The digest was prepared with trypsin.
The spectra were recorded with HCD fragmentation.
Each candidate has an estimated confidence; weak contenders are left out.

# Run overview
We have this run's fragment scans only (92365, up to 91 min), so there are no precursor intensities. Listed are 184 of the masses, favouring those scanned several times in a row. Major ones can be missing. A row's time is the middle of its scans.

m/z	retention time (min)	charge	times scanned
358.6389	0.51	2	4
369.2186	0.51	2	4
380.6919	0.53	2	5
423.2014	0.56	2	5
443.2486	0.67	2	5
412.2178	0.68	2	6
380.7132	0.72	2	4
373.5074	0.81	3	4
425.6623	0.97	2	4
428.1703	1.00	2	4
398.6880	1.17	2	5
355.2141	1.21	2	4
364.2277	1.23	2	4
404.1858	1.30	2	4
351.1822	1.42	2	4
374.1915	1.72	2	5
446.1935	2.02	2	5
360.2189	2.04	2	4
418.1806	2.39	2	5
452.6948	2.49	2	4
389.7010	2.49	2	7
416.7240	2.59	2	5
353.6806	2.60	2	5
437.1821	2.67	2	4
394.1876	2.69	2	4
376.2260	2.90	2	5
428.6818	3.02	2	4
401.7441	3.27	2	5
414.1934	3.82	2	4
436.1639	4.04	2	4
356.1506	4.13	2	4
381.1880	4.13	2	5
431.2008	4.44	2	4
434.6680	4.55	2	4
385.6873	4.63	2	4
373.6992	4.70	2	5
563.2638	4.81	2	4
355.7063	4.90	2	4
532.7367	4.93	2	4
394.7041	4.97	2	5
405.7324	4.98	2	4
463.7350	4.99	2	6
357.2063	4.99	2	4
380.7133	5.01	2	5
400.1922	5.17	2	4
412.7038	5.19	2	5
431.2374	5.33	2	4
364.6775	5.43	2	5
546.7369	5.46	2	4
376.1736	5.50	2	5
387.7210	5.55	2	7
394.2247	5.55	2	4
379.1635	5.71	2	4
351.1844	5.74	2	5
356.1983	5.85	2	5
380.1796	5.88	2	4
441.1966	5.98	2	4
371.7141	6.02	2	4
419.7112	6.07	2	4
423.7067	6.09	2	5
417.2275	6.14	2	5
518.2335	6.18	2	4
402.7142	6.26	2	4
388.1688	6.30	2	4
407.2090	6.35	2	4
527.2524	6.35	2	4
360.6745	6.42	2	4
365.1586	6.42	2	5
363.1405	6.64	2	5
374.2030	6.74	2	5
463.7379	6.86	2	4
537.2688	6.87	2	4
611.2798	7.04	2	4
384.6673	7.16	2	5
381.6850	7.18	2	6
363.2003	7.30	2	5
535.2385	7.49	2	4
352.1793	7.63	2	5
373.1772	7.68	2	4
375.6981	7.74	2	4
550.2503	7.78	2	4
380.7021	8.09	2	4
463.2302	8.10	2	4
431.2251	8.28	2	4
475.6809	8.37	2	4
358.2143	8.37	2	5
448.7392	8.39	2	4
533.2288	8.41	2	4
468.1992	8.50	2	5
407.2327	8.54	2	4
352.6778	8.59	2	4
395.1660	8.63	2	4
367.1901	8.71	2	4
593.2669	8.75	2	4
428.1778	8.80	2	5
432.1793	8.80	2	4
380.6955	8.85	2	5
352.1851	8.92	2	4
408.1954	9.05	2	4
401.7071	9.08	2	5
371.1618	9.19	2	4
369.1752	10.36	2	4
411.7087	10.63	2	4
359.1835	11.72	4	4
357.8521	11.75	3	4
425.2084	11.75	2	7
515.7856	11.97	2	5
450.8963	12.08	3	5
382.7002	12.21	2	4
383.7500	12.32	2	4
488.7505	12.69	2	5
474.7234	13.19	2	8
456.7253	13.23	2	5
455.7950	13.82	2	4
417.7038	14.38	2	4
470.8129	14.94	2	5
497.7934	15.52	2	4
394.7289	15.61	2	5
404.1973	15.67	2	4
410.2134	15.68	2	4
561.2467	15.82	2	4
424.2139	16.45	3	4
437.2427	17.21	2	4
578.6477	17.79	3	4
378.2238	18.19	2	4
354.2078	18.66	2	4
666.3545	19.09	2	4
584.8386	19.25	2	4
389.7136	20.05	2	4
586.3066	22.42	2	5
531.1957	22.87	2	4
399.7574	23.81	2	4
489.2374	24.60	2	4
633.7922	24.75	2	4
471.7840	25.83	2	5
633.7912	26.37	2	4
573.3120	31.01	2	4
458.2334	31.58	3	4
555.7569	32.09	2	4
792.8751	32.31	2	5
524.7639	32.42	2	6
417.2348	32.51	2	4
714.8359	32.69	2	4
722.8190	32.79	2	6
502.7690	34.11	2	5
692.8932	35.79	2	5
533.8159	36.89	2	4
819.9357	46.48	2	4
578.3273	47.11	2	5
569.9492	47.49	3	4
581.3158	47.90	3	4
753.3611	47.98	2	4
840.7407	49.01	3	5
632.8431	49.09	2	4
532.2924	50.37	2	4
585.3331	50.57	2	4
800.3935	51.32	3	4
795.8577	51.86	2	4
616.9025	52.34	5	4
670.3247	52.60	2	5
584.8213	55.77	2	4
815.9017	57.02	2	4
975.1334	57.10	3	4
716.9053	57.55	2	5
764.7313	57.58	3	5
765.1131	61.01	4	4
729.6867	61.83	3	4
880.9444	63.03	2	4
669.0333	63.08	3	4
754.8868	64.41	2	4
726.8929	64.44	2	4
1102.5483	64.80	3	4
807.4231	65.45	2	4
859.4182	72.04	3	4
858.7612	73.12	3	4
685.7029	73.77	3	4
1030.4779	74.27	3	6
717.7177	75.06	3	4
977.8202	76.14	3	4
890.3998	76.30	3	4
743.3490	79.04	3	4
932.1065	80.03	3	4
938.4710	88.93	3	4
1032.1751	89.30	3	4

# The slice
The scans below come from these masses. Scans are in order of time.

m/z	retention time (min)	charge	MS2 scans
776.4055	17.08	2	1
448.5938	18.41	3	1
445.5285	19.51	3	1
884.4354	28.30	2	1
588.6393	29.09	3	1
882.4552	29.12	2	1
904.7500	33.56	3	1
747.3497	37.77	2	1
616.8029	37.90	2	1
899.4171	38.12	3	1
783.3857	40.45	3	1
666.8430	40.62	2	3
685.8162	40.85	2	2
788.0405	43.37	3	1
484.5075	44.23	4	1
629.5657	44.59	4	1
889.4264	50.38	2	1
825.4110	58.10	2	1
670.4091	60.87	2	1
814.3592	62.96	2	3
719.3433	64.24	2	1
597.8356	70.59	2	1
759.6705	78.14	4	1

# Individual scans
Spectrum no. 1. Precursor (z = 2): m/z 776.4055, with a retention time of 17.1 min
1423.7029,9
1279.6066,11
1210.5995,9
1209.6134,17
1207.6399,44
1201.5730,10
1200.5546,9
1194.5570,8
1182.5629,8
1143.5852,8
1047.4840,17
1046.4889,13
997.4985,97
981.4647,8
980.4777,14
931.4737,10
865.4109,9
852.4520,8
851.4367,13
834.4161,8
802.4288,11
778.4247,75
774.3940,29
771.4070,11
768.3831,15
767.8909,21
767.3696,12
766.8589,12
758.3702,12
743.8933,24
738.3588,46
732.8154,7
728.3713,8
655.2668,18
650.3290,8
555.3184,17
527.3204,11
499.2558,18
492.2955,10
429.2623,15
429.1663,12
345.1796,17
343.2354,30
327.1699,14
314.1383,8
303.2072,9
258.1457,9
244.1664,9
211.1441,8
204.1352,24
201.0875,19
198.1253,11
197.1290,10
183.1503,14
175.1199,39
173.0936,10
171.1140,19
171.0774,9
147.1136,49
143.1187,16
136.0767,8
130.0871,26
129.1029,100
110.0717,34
What it could be: {"KSEPIPEANNEPVK": "99%"}
Fragment annotation:
129.10 y1-H2O
997.50 y9
147.11 y1
1207.64 y11
343.24 y3
130.09 y1-NH3
767.89 parent-NH3 2+
499.26 y9 2+
345.18 b3
555.32 b5
980.48 y9-NH3
327.17 b3-H2O
198.13 b2-H2O
527.32 a5
771.41 y7
1423.70 y13
852.45 b8
314.14 int SEP

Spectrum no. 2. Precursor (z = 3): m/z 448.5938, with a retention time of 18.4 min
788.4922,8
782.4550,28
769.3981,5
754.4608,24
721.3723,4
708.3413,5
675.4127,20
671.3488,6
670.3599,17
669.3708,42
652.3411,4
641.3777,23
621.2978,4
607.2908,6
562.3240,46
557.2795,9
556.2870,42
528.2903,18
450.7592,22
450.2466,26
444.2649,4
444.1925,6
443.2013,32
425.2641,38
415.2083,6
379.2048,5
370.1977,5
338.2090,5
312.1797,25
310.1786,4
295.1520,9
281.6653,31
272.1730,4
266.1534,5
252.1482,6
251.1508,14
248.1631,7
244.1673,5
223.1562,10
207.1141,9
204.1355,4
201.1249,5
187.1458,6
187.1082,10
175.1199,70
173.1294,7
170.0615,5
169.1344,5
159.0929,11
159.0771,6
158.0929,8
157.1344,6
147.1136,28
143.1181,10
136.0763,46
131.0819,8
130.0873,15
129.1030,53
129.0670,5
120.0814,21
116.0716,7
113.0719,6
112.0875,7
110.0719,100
What it could be: {"RDNGLLLHIHR": "99%"}
Fragment annotation:
110.07 Imm-H
175.12 y1
562.32 y4
669.37 b6
556.29 b5
425.26 y3
443.20 b4
281.67 y4 2+
782.46 b7
312.18 y2
754.46 a7
641.38 a6
675.41 y5
528.29 a5
251.15 int LH
223.16 int LH-CO
295.15 y2-NH3
158.09 y1-NH3
788.49 y6
112.09 Imm-R-NH3
415.21 a4
338.21 y5 2+
652.34 b6-NH3

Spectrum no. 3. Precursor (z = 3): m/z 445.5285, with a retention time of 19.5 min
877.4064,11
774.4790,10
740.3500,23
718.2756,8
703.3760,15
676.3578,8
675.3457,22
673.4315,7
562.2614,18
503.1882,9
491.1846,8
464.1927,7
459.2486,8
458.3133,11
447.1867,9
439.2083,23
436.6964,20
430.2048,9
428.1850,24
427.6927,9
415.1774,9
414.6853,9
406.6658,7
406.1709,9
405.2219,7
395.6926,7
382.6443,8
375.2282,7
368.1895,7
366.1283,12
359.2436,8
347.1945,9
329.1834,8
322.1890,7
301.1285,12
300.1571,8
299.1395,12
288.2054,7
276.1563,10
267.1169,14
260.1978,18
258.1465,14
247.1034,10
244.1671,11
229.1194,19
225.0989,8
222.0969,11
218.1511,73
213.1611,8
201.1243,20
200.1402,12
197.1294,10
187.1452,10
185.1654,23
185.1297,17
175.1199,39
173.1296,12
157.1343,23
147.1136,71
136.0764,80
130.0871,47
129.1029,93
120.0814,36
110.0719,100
What it could be: {"MYYHSYDVEK": "99%"}
Fragment annotation:
110.07 Imm-H
129.10 y1-H2O
136.08 Imm-Y
147.11 y1
130.09 y1-NH3
439.21 y7 2+
740.35 y6
258.15 y2-H2O
267.12 a2
366.13 int SYD
877.41 y7
276.16 y2
503.19 int HSYD
430.20 y7-H2O 2+
375.23 y3
464.19 int YYH

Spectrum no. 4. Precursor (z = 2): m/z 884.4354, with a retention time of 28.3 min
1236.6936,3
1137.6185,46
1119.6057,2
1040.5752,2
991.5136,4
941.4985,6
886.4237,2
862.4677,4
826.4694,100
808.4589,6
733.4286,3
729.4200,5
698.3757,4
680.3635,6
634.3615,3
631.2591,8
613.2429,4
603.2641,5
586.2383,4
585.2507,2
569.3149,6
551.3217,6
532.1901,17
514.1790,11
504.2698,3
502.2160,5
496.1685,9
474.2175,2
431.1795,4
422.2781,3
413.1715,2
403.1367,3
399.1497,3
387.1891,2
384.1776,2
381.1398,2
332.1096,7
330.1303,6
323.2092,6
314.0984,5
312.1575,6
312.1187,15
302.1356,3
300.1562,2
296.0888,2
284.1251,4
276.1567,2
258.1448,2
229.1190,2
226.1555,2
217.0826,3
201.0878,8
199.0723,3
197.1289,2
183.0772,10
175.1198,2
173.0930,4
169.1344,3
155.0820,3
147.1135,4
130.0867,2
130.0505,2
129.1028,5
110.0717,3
What it could be: {"EAESDVPVDPPKVEEK": "99%"}
Fragment annotation:
826.47 y7
1137.62 y10
532.19 b5
312.12 b3-H2O
514.18 b5-H2O
183.08 b2-H2O
201.09 b2
631.26 b6
332.11 int ESD
569.31 y10 2+
941.50 y8
312.16 int DVP
680.36 int PPKVEE
551.32 int PPKVE
323.21 int PPK
330.13 b3
808.46 y7-H2O
314.10 int ESD-H2O
729.42 y6
129.10 y1-H2O
603.26 a6
173.09 a2
431.18 int ESDV
613.24 b6-H2O
147.11 y1
199.07 int ES-H2O
302.14 a3
1236.69 y11
399.15 b4-H2O
169.13 int VP-CO
504.27 y4
634.36 int PVDPPK
422.28 int PPKV
217.08 int ES
229.12 int VE
276.16 y2
1119.61 y10-H2O
258.14 y2-H2O
197.13 int VP
226.16 int PK
387.19 y3-H2O
130.09 y1-NH3
1040.58 y9

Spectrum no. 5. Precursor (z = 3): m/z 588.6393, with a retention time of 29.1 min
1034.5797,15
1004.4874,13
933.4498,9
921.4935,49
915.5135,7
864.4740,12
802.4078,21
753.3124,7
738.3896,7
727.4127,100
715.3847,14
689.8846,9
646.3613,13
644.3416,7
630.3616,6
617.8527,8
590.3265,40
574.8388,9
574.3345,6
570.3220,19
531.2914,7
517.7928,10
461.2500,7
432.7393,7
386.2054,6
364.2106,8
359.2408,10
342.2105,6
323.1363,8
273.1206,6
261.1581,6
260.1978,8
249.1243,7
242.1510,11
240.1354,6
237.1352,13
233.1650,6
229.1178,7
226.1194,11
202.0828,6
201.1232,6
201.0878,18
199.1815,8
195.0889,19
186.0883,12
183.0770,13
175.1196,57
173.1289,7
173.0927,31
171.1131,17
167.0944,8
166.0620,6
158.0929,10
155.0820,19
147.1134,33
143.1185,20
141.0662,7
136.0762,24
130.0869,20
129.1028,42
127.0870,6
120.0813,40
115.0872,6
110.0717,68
What it could be: {"EAANSGSLIGHPVENIR": "99%"}
Fragment annotation:
727.41 y6
110.07 Imm-H
175.12 y1
921.49 y8
173.09 a2
143.12 int IG-CO
195.09 int GH
201.09 b2
171.11 int IG
1034.58 y9
646.36 y12 2+
183.08 b2-H2O
864.47 y7
186.09 int AN
517.79 y9 2+
158.09 y1-NH3
689.88 y13 2+
617.85 y11 2+
167.09 int GH-CO
364.21 y6 2+
738.39 y14-NH3 2+
173.13 int SL-CO
432.74 y7 2+
531.29 y4
461.25 y8 2+
229.12 int VE
201.12 int SL
202.08 int NS
273.12 int ANS
630.36 y5
574.33 y10 2+

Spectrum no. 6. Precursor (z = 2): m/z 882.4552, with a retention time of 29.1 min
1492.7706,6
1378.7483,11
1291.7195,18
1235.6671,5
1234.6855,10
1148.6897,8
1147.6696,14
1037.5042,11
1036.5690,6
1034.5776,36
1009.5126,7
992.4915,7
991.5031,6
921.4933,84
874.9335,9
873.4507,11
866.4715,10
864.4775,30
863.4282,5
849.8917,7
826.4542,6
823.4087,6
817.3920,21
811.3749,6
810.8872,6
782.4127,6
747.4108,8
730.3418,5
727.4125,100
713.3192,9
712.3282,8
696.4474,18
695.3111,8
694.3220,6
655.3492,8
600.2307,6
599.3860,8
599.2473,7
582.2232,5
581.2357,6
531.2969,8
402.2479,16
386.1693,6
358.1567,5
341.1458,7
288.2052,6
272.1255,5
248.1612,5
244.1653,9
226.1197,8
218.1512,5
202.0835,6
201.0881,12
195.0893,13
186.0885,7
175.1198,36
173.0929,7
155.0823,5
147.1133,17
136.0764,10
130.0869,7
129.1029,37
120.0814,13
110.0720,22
The same neutral mass as scan 5, in a different charge state and at about the same time. Shared peaks include scan 5's b2, y1, y4, y6, y7, y8 and y9.
What it could be: {"EAANSGSLIGHPVENIR": "99%"}
Fragment annotation:
727.41 y6
921.49 y8
1034.58 y9
175.12 y1
864.48 y7
110.07 Imm-H
1291.72 y12
402.25 y3
1147.67 y10
195.09 int GH
201.09 b2
873.45 parent-H2O 2+
1378.75 y13
1037.50 b11
1234.69 y11
713.32 b8-NH3
531.30 y4
712.33 b8-H2O
173.09 a2
186.09 int AN
599.25 b7-H2O
1009.51 a11
202.08 int NS
782.41 y15 2+
600.23 b7-NH3
288.21 y2
386.17 b4
272.13 b3
730.34 b8

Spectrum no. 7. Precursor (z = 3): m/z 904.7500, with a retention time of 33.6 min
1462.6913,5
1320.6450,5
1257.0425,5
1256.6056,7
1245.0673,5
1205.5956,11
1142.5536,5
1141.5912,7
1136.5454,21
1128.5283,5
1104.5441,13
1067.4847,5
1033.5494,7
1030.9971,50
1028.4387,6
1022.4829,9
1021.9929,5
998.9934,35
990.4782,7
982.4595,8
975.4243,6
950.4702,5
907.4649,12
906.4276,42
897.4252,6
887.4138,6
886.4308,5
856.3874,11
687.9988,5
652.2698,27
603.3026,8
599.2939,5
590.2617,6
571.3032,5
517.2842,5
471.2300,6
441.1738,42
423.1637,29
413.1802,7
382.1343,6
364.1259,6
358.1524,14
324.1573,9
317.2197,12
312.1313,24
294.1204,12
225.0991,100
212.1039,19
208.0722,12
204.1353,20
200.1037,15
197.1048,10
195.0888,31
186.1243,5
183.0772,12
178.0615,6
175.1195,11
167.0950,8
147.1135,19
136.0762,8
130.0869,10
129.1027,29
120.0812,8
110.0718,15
What it could be: {"SHSEPNPPEFGAAADGDADRNM(ox)ILGK": "99%"}
Fragment annotation:
225.10 b2
1031.00 y20 2+
441.17 b4
998.99 y20-CH4SO 2+
423.16 b4-H2O
129.10 y1-H2O
652.27 b6
312.13 b3
1136.55 y22 2+
204.14 y2
212.10 int PN
147.11 y1
110.07 Imm-H
200.10 int GAA
1104.54 y22-CH4SO 2+
317.22 y3
294.12 b3-H2O
1205.60 y11
130.09 y1-NH3
197.10 a2
324.16 int PPE
1022.48 y20-NH3 2+
120.08 Imm-F
982.46 y19 2+
603.30 y11 2+
1033.55 y9
413.18 a4
590.26 b11 2+
975.42 b9
571.30 y11-CH4SO 2+
1320.65 y12
950.47 y19-CH4SO 2+
1021.99 y20-H2O 2+
186.12 y2-H2O
517.28 y9 2+
1462.69 y14

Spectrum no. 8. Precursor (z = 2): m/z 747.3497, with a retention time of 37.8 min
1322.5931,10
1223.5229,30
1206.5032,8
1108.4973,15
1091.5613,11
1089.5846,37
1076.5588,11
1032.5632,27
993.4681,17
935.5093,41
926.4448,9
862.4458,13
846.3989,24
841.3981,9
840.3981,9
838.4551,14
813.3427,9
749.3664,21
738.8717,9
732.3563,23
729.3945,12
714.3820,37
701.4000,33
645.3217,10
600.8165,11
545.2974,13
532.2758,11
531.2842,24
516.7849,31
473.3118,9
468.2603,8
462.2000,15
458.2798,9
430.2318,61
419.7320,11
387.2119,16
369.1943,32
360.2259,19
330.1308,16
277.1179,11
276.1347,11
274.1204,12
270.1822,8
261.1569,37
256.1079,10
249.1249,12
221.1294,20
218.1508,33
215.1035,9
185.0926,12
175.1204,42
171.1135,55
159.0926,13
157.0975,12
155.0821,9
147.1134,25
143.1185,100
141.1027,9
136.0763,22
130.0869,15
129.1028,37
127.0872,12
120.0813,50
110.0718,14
What it could be: {"GIVDDFNSNTPDAK via the M+1 peak": "99%"}
Fragment annotation:
143.12 a2
430.23 y4
171.11 b2
120.08 Imm-F
129.10 y1-H2O
218.15 y2
1223.52 y11
147.11 y1
846.40 y8
531.28 y5
732.36 y7
993.47 y9
330.13 int VDD
130.09 y1-NH3
1108.50 y10
645.32 y6
1322.59 y12
270.18 b3
1206.50 y11-NH3

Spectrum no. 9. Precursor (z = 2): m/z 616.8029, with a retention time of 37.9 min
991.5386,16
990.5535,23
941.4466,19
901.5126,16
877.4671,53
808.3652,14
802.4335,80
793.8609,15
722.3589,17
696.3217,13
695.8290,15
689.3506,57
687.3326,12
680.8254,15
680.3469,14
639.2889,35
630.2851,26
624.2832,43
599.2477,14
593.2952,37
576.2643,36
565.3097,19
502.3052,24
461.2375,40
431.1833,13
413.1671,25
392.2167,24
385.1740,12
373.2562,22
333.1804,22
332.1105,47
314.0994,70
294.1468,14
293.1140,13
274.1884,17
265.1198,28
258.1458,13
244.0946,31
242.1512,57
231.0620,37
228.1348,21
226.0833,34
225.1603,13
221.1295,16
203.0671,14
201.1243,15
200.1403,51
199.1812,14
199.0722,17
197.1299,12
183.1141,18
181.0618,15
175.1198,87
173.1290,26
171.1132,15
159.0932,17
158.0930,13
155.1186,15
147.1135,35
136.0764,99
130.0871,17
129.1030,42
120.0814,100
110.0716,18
What it could be: {"DDTVILDGAGEK": "99%"}
Fragment annotation:
802.43 y8
314.10 b3-H2O
689.35 y7
332.11 b3
129.10 y1-H2O
461.24 y5
231.06 b2
576.26 y6
147.11 y1
244.09 int DGA
413.17 b4-H2O
333.18 y3
130.09 y1-NH3
203.07 a2
258.15 y2-H2O
431.18 b4
Probable co-eluting peptide: GAIIGDTIVSGTK, charge 2, m/z 616.35; its peaks: b3 242.15, y4 392.22, y9 877.47, y10 990.55

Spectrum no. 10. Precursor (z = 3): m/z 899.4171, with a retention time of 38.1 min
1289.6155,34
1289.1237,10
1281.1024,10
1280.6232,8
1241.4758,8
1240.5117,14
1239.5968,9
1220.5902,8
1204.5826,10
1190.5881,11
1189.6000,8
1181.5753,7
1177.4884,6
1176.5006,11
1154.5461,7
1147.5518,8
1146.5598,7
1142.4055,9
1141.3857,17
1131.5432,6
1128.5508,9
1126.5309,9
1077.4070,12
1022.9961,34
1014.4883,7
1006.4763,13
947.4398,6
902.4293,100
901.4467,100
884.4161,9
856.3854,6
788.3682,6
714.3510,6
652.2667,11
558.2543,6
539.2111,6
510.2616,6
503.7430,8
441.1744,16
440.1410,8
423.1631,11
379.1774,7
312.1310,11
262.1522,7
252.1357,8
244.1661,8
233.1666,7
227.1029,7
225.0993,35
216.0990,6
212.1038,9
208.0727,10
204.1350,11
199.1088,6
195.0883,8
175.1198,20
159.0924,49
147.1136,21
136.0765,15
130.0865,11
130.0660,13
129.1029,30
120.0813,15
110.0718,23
Against scan 7, this peptide measures about 16.00 Da lighter. Recurring here: that scan's b2, b3, b4, b6, y1 and y2. Shifted by that mass, divided by the ion's charge: that scan's y11 to 1189.60, y20 2+ to 1023.00, y22 2+ to 1128.55.
What it could be: {"SHSEPNPPEFGAAADGDADRNMILGK": "90%"}
Fragment annotation:
225.10 b2
1023.00 y20 2+
129.10 y1-H2O
110.07 Imm-H
147.11 y1
441.17 b4
120.08 Imm-F
312.13 b3
652.27 b6
423.16 b4-H2O
204.14 y2
130.09 y1-NH3
1128.55 y22 2+
1189.60 y11
1014.49 y20-NH3 2+

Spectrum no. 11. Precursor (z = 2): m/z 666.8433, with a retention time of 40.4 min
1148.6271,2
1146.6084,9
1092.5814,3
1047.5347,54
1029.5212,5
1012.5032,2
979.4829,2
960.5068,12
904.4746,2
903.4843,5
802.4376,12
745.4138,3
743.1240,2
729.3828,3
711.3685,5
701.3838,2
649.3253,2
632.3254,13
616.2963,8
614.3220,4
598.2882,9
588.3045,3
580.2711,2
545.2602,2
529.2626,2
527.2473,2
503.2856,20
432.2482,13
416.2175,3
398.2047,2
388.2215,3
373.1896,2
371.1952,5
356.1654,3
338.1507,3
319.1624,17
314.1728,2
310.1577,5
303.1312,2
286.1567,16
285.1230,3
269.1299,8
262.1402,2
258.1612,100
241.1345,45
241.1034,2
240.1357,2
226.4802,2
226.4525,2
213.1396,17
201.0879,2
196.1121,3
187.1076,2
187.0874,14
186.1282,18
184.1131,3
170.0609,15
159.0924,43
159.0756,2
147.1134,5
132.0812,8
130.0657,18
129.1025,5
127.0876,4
What it could be: {"WVSGTGIEAIGDK": "99%"}
Fragment annotation:
258.16 a2
1047.53 y11
159.09 Imm-W
503.29 y5
319.16 y3
286.16 b2
632.33 y6
432.25 y4
960.51 y10
802.44 y8
1146.61 y12
1029.52 y11-H2O
147.11 y1
129.10 y1-H2O
371.20 int GIEA
903.48 y9
614.32 y6-H2O
745.41 y7
262.14 y2
303.13 int SGTG
159.08 int GT
373.19 b3
314.17 int IEA
201.09 int EA
187.11 int VS

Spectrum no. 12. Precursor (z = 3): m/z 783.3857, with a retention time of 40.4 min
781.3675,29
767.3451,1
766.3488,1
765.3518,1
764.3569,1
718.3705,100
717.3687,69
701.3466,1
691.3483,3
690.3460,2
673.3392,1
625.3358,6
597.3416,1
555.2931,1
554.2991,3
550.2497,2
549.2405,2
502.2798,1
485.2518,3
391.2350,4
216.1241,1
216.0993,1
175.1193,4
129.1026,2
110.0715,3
What it could be: {"HPNALHPENVMAYDNAVSALGK": "60%", "other": "40%"}
Fragment annotation:
110.07 Imm-H
129.10 y1-H2O

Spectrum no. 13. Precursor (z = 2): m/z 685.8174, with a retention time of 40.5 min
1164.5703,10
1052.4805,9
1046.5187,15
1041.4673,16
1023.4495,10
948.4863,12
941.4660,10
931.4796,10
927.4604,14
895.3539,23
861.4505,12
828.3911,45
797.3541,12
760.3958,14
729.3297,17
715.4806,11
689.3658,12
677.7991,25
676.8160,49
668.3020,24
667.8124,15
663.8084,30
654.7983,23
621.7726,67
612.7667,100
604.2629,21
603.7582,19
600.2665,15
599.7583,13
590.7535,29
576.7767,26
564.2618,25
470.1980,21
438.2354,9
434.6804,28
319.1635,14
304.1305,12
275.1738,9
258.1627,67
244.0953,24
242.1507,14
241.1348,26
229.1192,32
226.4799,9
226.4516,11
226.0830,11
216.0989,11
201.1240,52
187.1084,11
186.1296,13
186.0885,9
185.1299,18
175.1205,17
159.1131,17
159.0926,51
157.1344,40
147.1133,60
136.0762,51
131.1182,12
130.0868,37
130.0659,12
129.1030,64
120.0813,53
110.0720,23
What it could be: unassigned

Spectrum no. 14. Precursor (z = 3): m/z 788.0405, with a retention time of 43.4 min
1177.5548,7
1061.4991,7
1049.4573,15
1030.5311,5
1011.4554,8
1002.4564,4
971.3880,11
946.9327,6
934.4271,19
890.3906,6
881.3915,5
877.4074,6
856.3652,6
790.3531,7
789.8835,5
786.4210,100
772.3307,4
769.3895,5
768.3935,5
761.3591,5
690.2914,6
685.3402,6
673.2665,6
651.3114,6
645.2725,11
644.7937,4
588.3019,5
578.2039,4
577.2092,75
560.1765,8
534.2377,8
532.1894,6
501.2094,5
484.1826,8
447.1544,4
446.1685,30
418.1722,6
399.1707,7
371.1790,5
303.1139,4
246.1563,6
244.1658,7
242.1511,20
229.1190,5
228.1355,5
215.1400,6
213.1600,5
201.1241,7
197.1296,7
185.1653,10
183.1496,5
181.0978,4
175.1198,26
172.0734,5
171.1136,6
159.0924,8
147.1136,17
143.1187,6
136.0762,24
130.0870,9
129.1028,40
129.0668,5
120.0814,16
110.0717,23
What it could be: {"GALVELEETDQKDGPEFEEAR": "99%"}
Fragment annotation:
175.12 y1
242.15 b3
934.43 y8
120.08 Imm-F
1049.46 y9
1011.46 y17 2+
1177.55 y10
946.93 y16 2+
651.31 y5
877.41 y7
246.16 y2
890.39 y15 2+
881.39 y15-H2O 2+
129.07 b2
644.79 y11-NH3 2+
1002.46 y17-H2O 2+

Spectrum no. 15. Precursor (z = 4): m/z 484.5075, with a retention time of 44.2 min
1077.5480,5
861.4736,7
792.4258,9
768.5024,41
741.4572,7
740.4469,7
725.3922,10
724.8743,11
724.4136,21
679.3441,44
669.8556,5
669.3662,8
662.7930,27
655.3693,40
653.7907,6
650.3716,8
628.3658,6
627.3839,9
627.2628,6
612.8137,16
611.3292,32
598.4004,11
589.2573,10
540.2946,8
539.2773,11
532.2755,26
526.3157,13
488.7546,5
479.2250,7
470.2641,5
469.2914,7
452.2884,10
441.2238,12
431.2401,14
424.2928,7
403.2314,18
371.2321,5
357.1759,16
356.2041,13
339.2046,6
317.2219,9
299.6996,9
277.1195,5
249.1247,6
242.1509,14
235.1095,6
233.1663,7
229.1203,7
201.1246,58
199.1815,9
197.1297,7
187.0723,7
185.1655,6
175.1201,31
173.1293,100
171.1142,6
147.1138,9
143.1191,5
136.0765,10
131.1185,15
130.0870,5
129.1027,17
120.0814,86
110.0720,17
What it could be: {"LQDIQLFTDHLAVHER": "99%"}
Fragment annotation:
120.08 Imm-F
611.33 y5
175.12 y1
724.41 y6
110.07 Imm-H
612.81 y10 2+
357.18 b3
242.15 b2
431.24 y7 2+
441.22 y3
539.28 y9 2+
724.87 y12-NH3 2+
540.29 y4
861.47 y7
488.75 y8 2+
1077.55 y9
470.26 b4
Probable co-eluting peptide: RAQLGEIFELDR, charge 3, m/z 482.93; its peaks: b3 356.20, y3 403.23, b4 469.29, b5 526.32, y4 532.28, y5 679.34, y6 792.43

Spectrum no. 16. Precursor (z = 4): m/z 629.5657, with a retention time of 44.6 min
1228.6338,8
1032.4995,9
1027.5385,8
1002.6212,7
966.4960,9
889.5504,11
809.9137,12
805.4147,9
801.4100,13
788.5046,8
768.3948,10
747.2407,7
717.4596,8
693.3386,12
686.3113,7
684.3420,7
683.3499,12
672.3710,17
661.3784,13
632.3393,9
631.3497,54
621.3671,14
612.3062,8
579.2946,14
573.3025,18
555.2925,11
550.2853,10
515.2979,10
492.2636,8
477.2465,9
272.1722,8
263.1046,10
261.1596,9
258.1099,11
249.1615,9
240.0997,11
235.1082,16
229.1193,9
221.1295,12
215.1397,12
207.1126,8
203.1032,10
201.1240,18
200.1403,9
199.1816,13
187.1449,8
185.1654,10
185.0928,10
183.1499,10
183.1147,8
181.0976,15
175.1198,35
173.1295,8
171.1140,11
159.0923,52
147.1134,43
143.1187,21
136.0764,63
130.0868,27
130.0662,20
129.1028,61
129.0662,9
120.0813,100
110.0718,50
What it could be: {"SRDITVEQGLEHVATWNSGM(ox)LR": "99%"}
Fragment annotation:
159.09 Imm-W
110.07 Imm-H
175.12 y1
573.30 b5
672.37 b6
579.29 y5
801.41 b7
683.35 b12 2+
693.34 y6
809.91 b15-H2O 2+
555.29 b5-H2O
768.39 b14 2+
550.29 b10 2+
515.30 y5-CH4SO
1032.50 b19-NH3 2+
492.26 y4
1228.63 b11

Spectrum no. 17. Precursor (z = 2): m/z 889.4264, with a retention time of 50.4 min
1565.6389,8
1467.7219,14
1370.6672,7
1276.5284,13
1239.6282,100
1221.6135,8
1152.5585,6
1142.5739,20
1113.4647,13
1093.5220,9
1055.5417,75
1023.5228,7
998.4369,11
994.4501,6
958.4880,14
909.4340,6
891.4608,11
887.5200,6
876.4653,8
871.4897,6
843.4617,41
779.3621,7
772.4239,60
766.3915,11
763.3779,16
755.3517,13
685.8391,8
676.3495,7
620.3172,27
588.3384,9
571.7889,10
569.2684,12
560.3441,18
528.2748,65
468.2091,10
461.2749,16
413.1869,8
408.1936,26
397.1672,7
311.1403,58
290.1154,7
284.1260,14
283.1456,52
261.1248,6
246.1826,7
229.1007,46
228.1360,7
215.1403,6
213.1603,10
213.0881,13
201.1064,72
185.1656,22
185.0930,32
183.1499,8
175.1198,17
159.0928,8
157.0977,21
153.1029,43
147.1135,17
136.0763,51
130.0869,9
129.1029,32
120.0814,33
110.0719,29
What it could be: {"FYPMPSPDAPDVSQVK": "99%"}
Fragment annotation:
1239.63 y12
1055.54 y10
201.11 int PM-CO
528.27 y10 2+
772.42 y7
311.14 b2
283.15 a2
136.08 Imm-Y
229.10 int PM
843.46 y8
120.08 Imm-F
129.10 y1-H2O
185.09 int PS
620.32 y12 2+
408.19 b3
157.10 int PS-CO
1142.57 y11
560.34 y5
147.11 y1
461.27 y4
958.49 y9
284.13 int PDA
1467.72 y14
213.09 int PD
468.21 int PSPDA
571.79 y11 2+
130.09 y1-NH3
685.84 y13 2+
413.19 int PMPS
1221.61 y12-H2O
246.18 y2
1370.67 y13
228.14 int QV
261.12 int YP

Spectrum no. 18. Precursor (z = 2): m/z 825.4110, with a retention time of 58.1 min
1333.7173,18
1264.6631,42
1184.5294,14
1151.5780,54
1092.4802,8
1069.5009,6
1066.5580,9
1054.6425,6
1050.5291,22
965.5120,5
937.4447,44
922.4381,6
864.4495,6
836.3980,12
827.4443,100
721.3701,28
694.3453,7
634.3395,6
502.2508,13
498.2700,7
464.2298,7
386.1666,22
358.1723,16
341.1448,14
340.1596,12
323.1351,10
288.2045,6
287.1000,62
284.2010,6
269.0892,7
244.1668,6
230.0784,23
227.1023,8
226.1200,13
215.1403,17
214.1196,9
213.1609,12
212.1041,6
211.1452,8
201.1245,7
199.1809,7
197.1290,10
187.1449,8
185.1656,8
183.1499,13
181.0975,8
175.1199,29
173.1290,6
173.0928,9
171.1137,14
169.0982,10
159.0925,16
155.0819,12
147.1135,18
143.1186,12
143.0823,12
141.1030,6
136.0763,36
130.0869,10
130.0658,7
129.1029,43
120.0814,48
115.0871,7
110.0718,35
What it could be: {"DNGVITITDSGIGMTR": "99%"}
Fragment annotation:
287.10 b3
1151.58 y11
937.44 y9
1264.66 y12
175.12 y1
721.37 y7
230.08 b2
386.17 b4
1050.53 y10
358.17 a4
836.40 y8
464.23 y4
269.09 b3-H2O
634.34 y6

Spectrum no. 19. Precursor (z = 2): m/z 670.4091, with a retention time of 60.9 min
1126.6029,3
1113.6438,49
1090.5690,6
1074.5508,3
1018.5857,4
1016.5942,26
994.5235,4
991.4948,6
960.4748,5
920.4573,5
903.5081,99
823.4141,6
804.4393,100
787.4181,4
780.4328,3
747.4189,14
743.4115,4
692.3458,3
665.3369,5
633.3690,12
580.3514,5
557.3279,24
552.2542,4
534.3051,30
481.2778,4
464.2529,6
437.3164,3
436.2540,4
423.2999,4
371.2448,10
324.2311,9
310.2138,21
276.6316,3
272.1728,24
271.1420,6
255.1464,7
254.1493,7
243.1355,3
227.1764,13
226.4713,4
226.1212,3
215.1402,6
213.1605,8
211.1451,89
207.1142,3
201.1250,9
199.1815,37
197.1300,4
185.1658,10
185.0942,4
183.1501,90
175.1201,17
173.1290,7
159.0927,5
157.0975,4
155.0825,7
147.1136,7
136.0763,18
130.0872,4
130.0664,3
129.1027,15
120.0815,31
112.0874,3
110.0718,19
What it could be: {"LLPLVGNVYVPR": "99%"}
Fragment annotation:
804.44 y7
903.51 y8
183.15 int LP-CO
211.15 int LP
1113.64 y10
199.18 a2
534.31 y4
1016.59 y9
272.17 y2
557.33 y10 2+
310.21 int PLV
136.08 Imm-Y
175.12 y1
129.10 int VG-CO
747.42 y6
227.18 b2
633.37 y5
185.17 int LV-CO
371.24 y3
324.23 b3
213.16 int LV
255.15 y2-NH3
271.14 int VGN
580.35 int PLVGNV
157.10 int VG
787.42 y7-NH3
197.13 int VP
423.30 int LPLV
481.28 int PLVGN
112.09 Imm-R-NH3
437.32 b4
Probable co-eluting peptide: HREELVSSPSLEEIIHYDLWAR, charge 4, m/z 670.59; its peaks: b4 552.25, b5 665.34, y6 823.41, y7 960.47

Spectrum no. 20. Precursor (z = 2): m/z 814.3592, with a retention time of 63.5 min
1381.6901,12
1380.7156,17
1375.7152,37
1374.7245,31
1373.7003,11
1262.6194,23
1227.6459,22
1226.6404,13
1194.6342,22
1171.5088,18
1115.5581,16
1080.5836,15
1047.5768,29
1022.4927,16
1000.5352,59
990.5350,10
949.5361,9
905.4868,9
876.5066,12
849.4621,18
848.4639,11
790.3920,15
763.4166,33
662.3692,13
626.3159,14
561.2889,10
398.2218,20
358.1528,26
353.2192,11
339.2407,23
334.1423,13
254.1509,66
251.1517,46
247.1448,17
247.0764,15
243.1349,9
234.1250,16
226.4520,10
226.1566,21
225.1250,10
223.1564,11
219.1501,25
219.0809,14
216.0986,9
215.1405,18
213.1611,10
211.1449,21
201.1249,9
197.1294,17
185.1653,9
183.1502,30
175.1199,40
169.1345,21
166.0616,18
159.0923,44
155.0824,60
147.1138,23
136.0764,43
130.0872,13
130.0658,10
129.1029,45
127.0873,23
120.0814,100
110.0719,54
What it could be: {"DMMDIEFTVQENR": "90%"}
Fragment annotation:
120.08 Imm-F
175.12 y1
1022.49 y8
247.08 b2
219.08 a2
Probable co-eluting peptide: GPVIFDPLGTAADVEK, charge 2, m/z 814.93; its peaks: y1 147.11, b2 155.08, b3 254.15, y5 561.29, y8 790.39, y10 1000.54, y11 1115.56, y12 1262.62, y13 1375.72

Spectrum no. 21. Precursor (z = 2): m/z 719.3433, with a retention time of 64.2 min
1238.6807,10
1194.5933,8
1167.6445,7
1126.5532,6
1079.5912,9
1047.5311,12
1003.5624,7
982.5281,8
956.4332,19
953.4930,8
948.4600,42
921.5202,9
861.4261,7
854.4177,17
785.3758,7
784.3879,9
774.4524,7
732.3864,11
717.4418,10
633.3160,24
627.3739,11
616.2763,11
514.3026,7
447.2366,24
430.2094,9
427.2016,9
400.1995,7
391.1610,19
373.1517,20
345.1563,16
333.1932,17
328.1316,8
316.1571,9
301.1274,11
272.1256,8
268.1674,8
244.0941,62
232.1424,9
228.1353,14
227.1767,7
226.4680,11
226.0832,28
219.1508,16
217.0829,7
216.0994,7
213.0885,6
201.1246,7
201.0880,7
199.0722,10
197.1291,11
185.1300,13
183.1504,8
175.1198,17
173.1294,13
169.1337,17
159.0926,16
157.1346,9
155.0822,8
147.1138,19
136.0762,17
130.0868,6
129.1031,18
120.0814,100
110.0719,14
What it could be: {"ENFVSEVWNWK": "99%"}
Fragment annotation:
120.08 Imm-F
244.09 b2
948.46 y7
226.08 b2-H2O
633.32 y4
447.24 y3
373.15 b3-H2O
391.16 b3
147.11 y1
129.10 y1-H2O
333.19 y2
159.09 Imm-W
1047.53 y8
732.39 y5
199.07 int SE-H2O
430.21 y3-NH3
1194.59 y9
217.08 int SE
400.20 int VWN
861.43 y6
216.10 a2
130.09 y1-NH3

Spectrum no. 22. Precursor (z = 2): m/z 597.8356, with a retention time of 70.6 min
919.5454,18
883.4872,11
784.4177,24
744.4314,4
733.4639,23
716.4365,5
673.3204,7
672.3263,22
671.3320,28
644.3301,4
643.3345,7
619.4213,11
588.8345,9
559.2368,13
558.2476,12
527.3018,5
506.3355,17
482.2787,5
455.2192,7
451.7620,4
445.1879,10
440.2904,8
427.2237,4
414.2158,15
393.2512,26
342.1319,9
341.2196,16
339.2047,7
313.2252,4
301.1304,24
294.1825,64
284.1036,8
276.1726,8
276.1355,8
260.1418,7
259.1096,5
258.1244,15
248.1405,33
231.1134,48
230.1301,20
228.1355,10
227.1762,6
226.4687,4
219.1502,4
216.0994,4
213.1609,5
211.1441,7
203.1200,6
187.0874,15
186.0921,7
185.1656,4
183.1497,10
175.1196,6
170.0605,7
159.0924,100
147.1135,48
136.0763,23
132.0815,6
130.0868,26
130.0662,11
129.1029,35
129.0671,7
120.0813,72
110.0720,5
What it could be: {"QFWNLLVFK": "99%"}
Fragment annotation:
159.09 Imm-W
120.08 Imm-F
294.18 y2
147.11 y1
129.10 y1-H2O
248.14 a2
671.33 b5-H2O
130.09 y1-NH3
393.25 y3
301.13 int WN
784.42 b6-H2O
733.46 y6
919.55 y7
506.34 y4
341.22 int NLL
258.12 b2-H2O
414.22 int WNL
559.24 b4-NH3
558.25 b4-H2O
619.42 y5
883.49 b7-H2O
228.14 int NL
445.19 b3-NH3
588.83 parent-H2O 2+
276.17 y2-H2O
440.29 int NLLV
276.14 b2
227.18 int LL
716.44 y6-NH3
527.30 int WNLL
259.11 b2-NH3
213.16 int LV
451.76 y7-NH3 2+
185.17 int LV-CO

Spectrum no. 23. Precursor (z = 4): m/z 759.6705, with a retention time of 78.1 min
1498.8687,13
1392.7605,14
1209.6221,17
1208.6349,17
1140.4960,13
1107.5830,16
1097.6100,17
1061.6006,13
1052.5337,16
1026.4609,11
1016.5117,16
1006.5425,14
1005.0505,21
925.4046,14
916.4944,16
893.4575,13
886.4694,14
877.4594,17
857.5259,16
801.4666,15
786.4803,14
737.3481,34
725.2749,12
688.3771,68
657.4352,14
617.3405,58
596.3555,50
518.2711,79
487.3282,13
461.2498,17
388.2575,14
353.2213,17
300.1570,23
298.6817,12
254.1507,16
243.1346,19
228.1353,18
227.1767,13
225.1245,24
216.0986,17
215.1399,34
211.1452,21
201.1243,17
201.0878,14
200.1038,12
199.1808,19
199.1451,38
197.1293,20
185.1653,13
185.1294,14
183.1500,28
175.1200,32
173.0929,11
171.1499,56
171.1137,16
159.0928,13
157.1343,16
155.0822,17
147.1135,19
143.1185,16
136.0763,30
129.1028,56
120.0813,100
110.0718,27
What it could be: {"VVMATDLLALTTLRPPGEIGADIAVGSAQR": "90%"}
Fragment annotation:
518.27 y5
688.38 y7
617.34 y6
171.15 a2
199.15 b2
175.12 y1
300.16 int GEI
1005.05 y20 2+
228.14 int AVG
216.10 int GSA
461.25 y4
916.49 y9
801.47 y8
1498.87 b14
1061.60 y21 2+

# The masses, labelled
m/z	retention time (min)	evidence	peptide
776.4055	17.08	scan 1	KSEPIPEANNEPVK
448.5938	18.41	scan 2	RDNGLLLHIHR
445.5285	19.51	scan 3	MYYHSYDVEK
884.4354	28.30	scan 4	EAESDVPVDPPKVEEK
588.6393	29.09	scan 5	EAANSGSLIGHPVENIR
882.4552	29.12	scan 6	EAANSGSLIGHPVENIR
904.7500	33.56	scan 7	SHSEPNPPEFGAAADGDADRNM(ox)ILGK
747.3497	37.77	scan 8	GIVDDFNSNTPDAK via the M+1 peak
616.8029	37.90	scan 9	DDTVILDGAGEK
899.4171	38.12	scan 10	SHSEPNPPEFGAAADGDADRNMILGK
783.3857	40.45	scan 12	HPNALHPENVMAYDNAVSALGK (uncertain)
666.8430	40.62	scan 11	WVSGTGIEAIGDK
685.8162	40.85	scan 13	unknown
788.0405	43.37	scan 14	GALVELEETDQKDGPEFEEAR
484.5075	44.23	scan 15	LQDIQLFTDHLAVHER
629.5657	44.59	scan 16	SRDITVEQGLEHVATWNSGM(ox)LR
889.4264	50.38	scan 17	FYPMPSPDAPDVSQVK
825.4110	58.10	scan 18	DNGVITITDSGIGMTR
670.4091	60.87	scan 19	LLPLVGNVYVPR
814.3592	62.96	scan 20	DMMDIEFTVQENR
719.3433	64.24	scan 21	ENFVSEVWNWK
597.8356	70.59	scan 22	QFWNLLVFK
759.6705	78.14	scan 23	VVMATDLLALTTLRPPGEIGADIAVGSAQR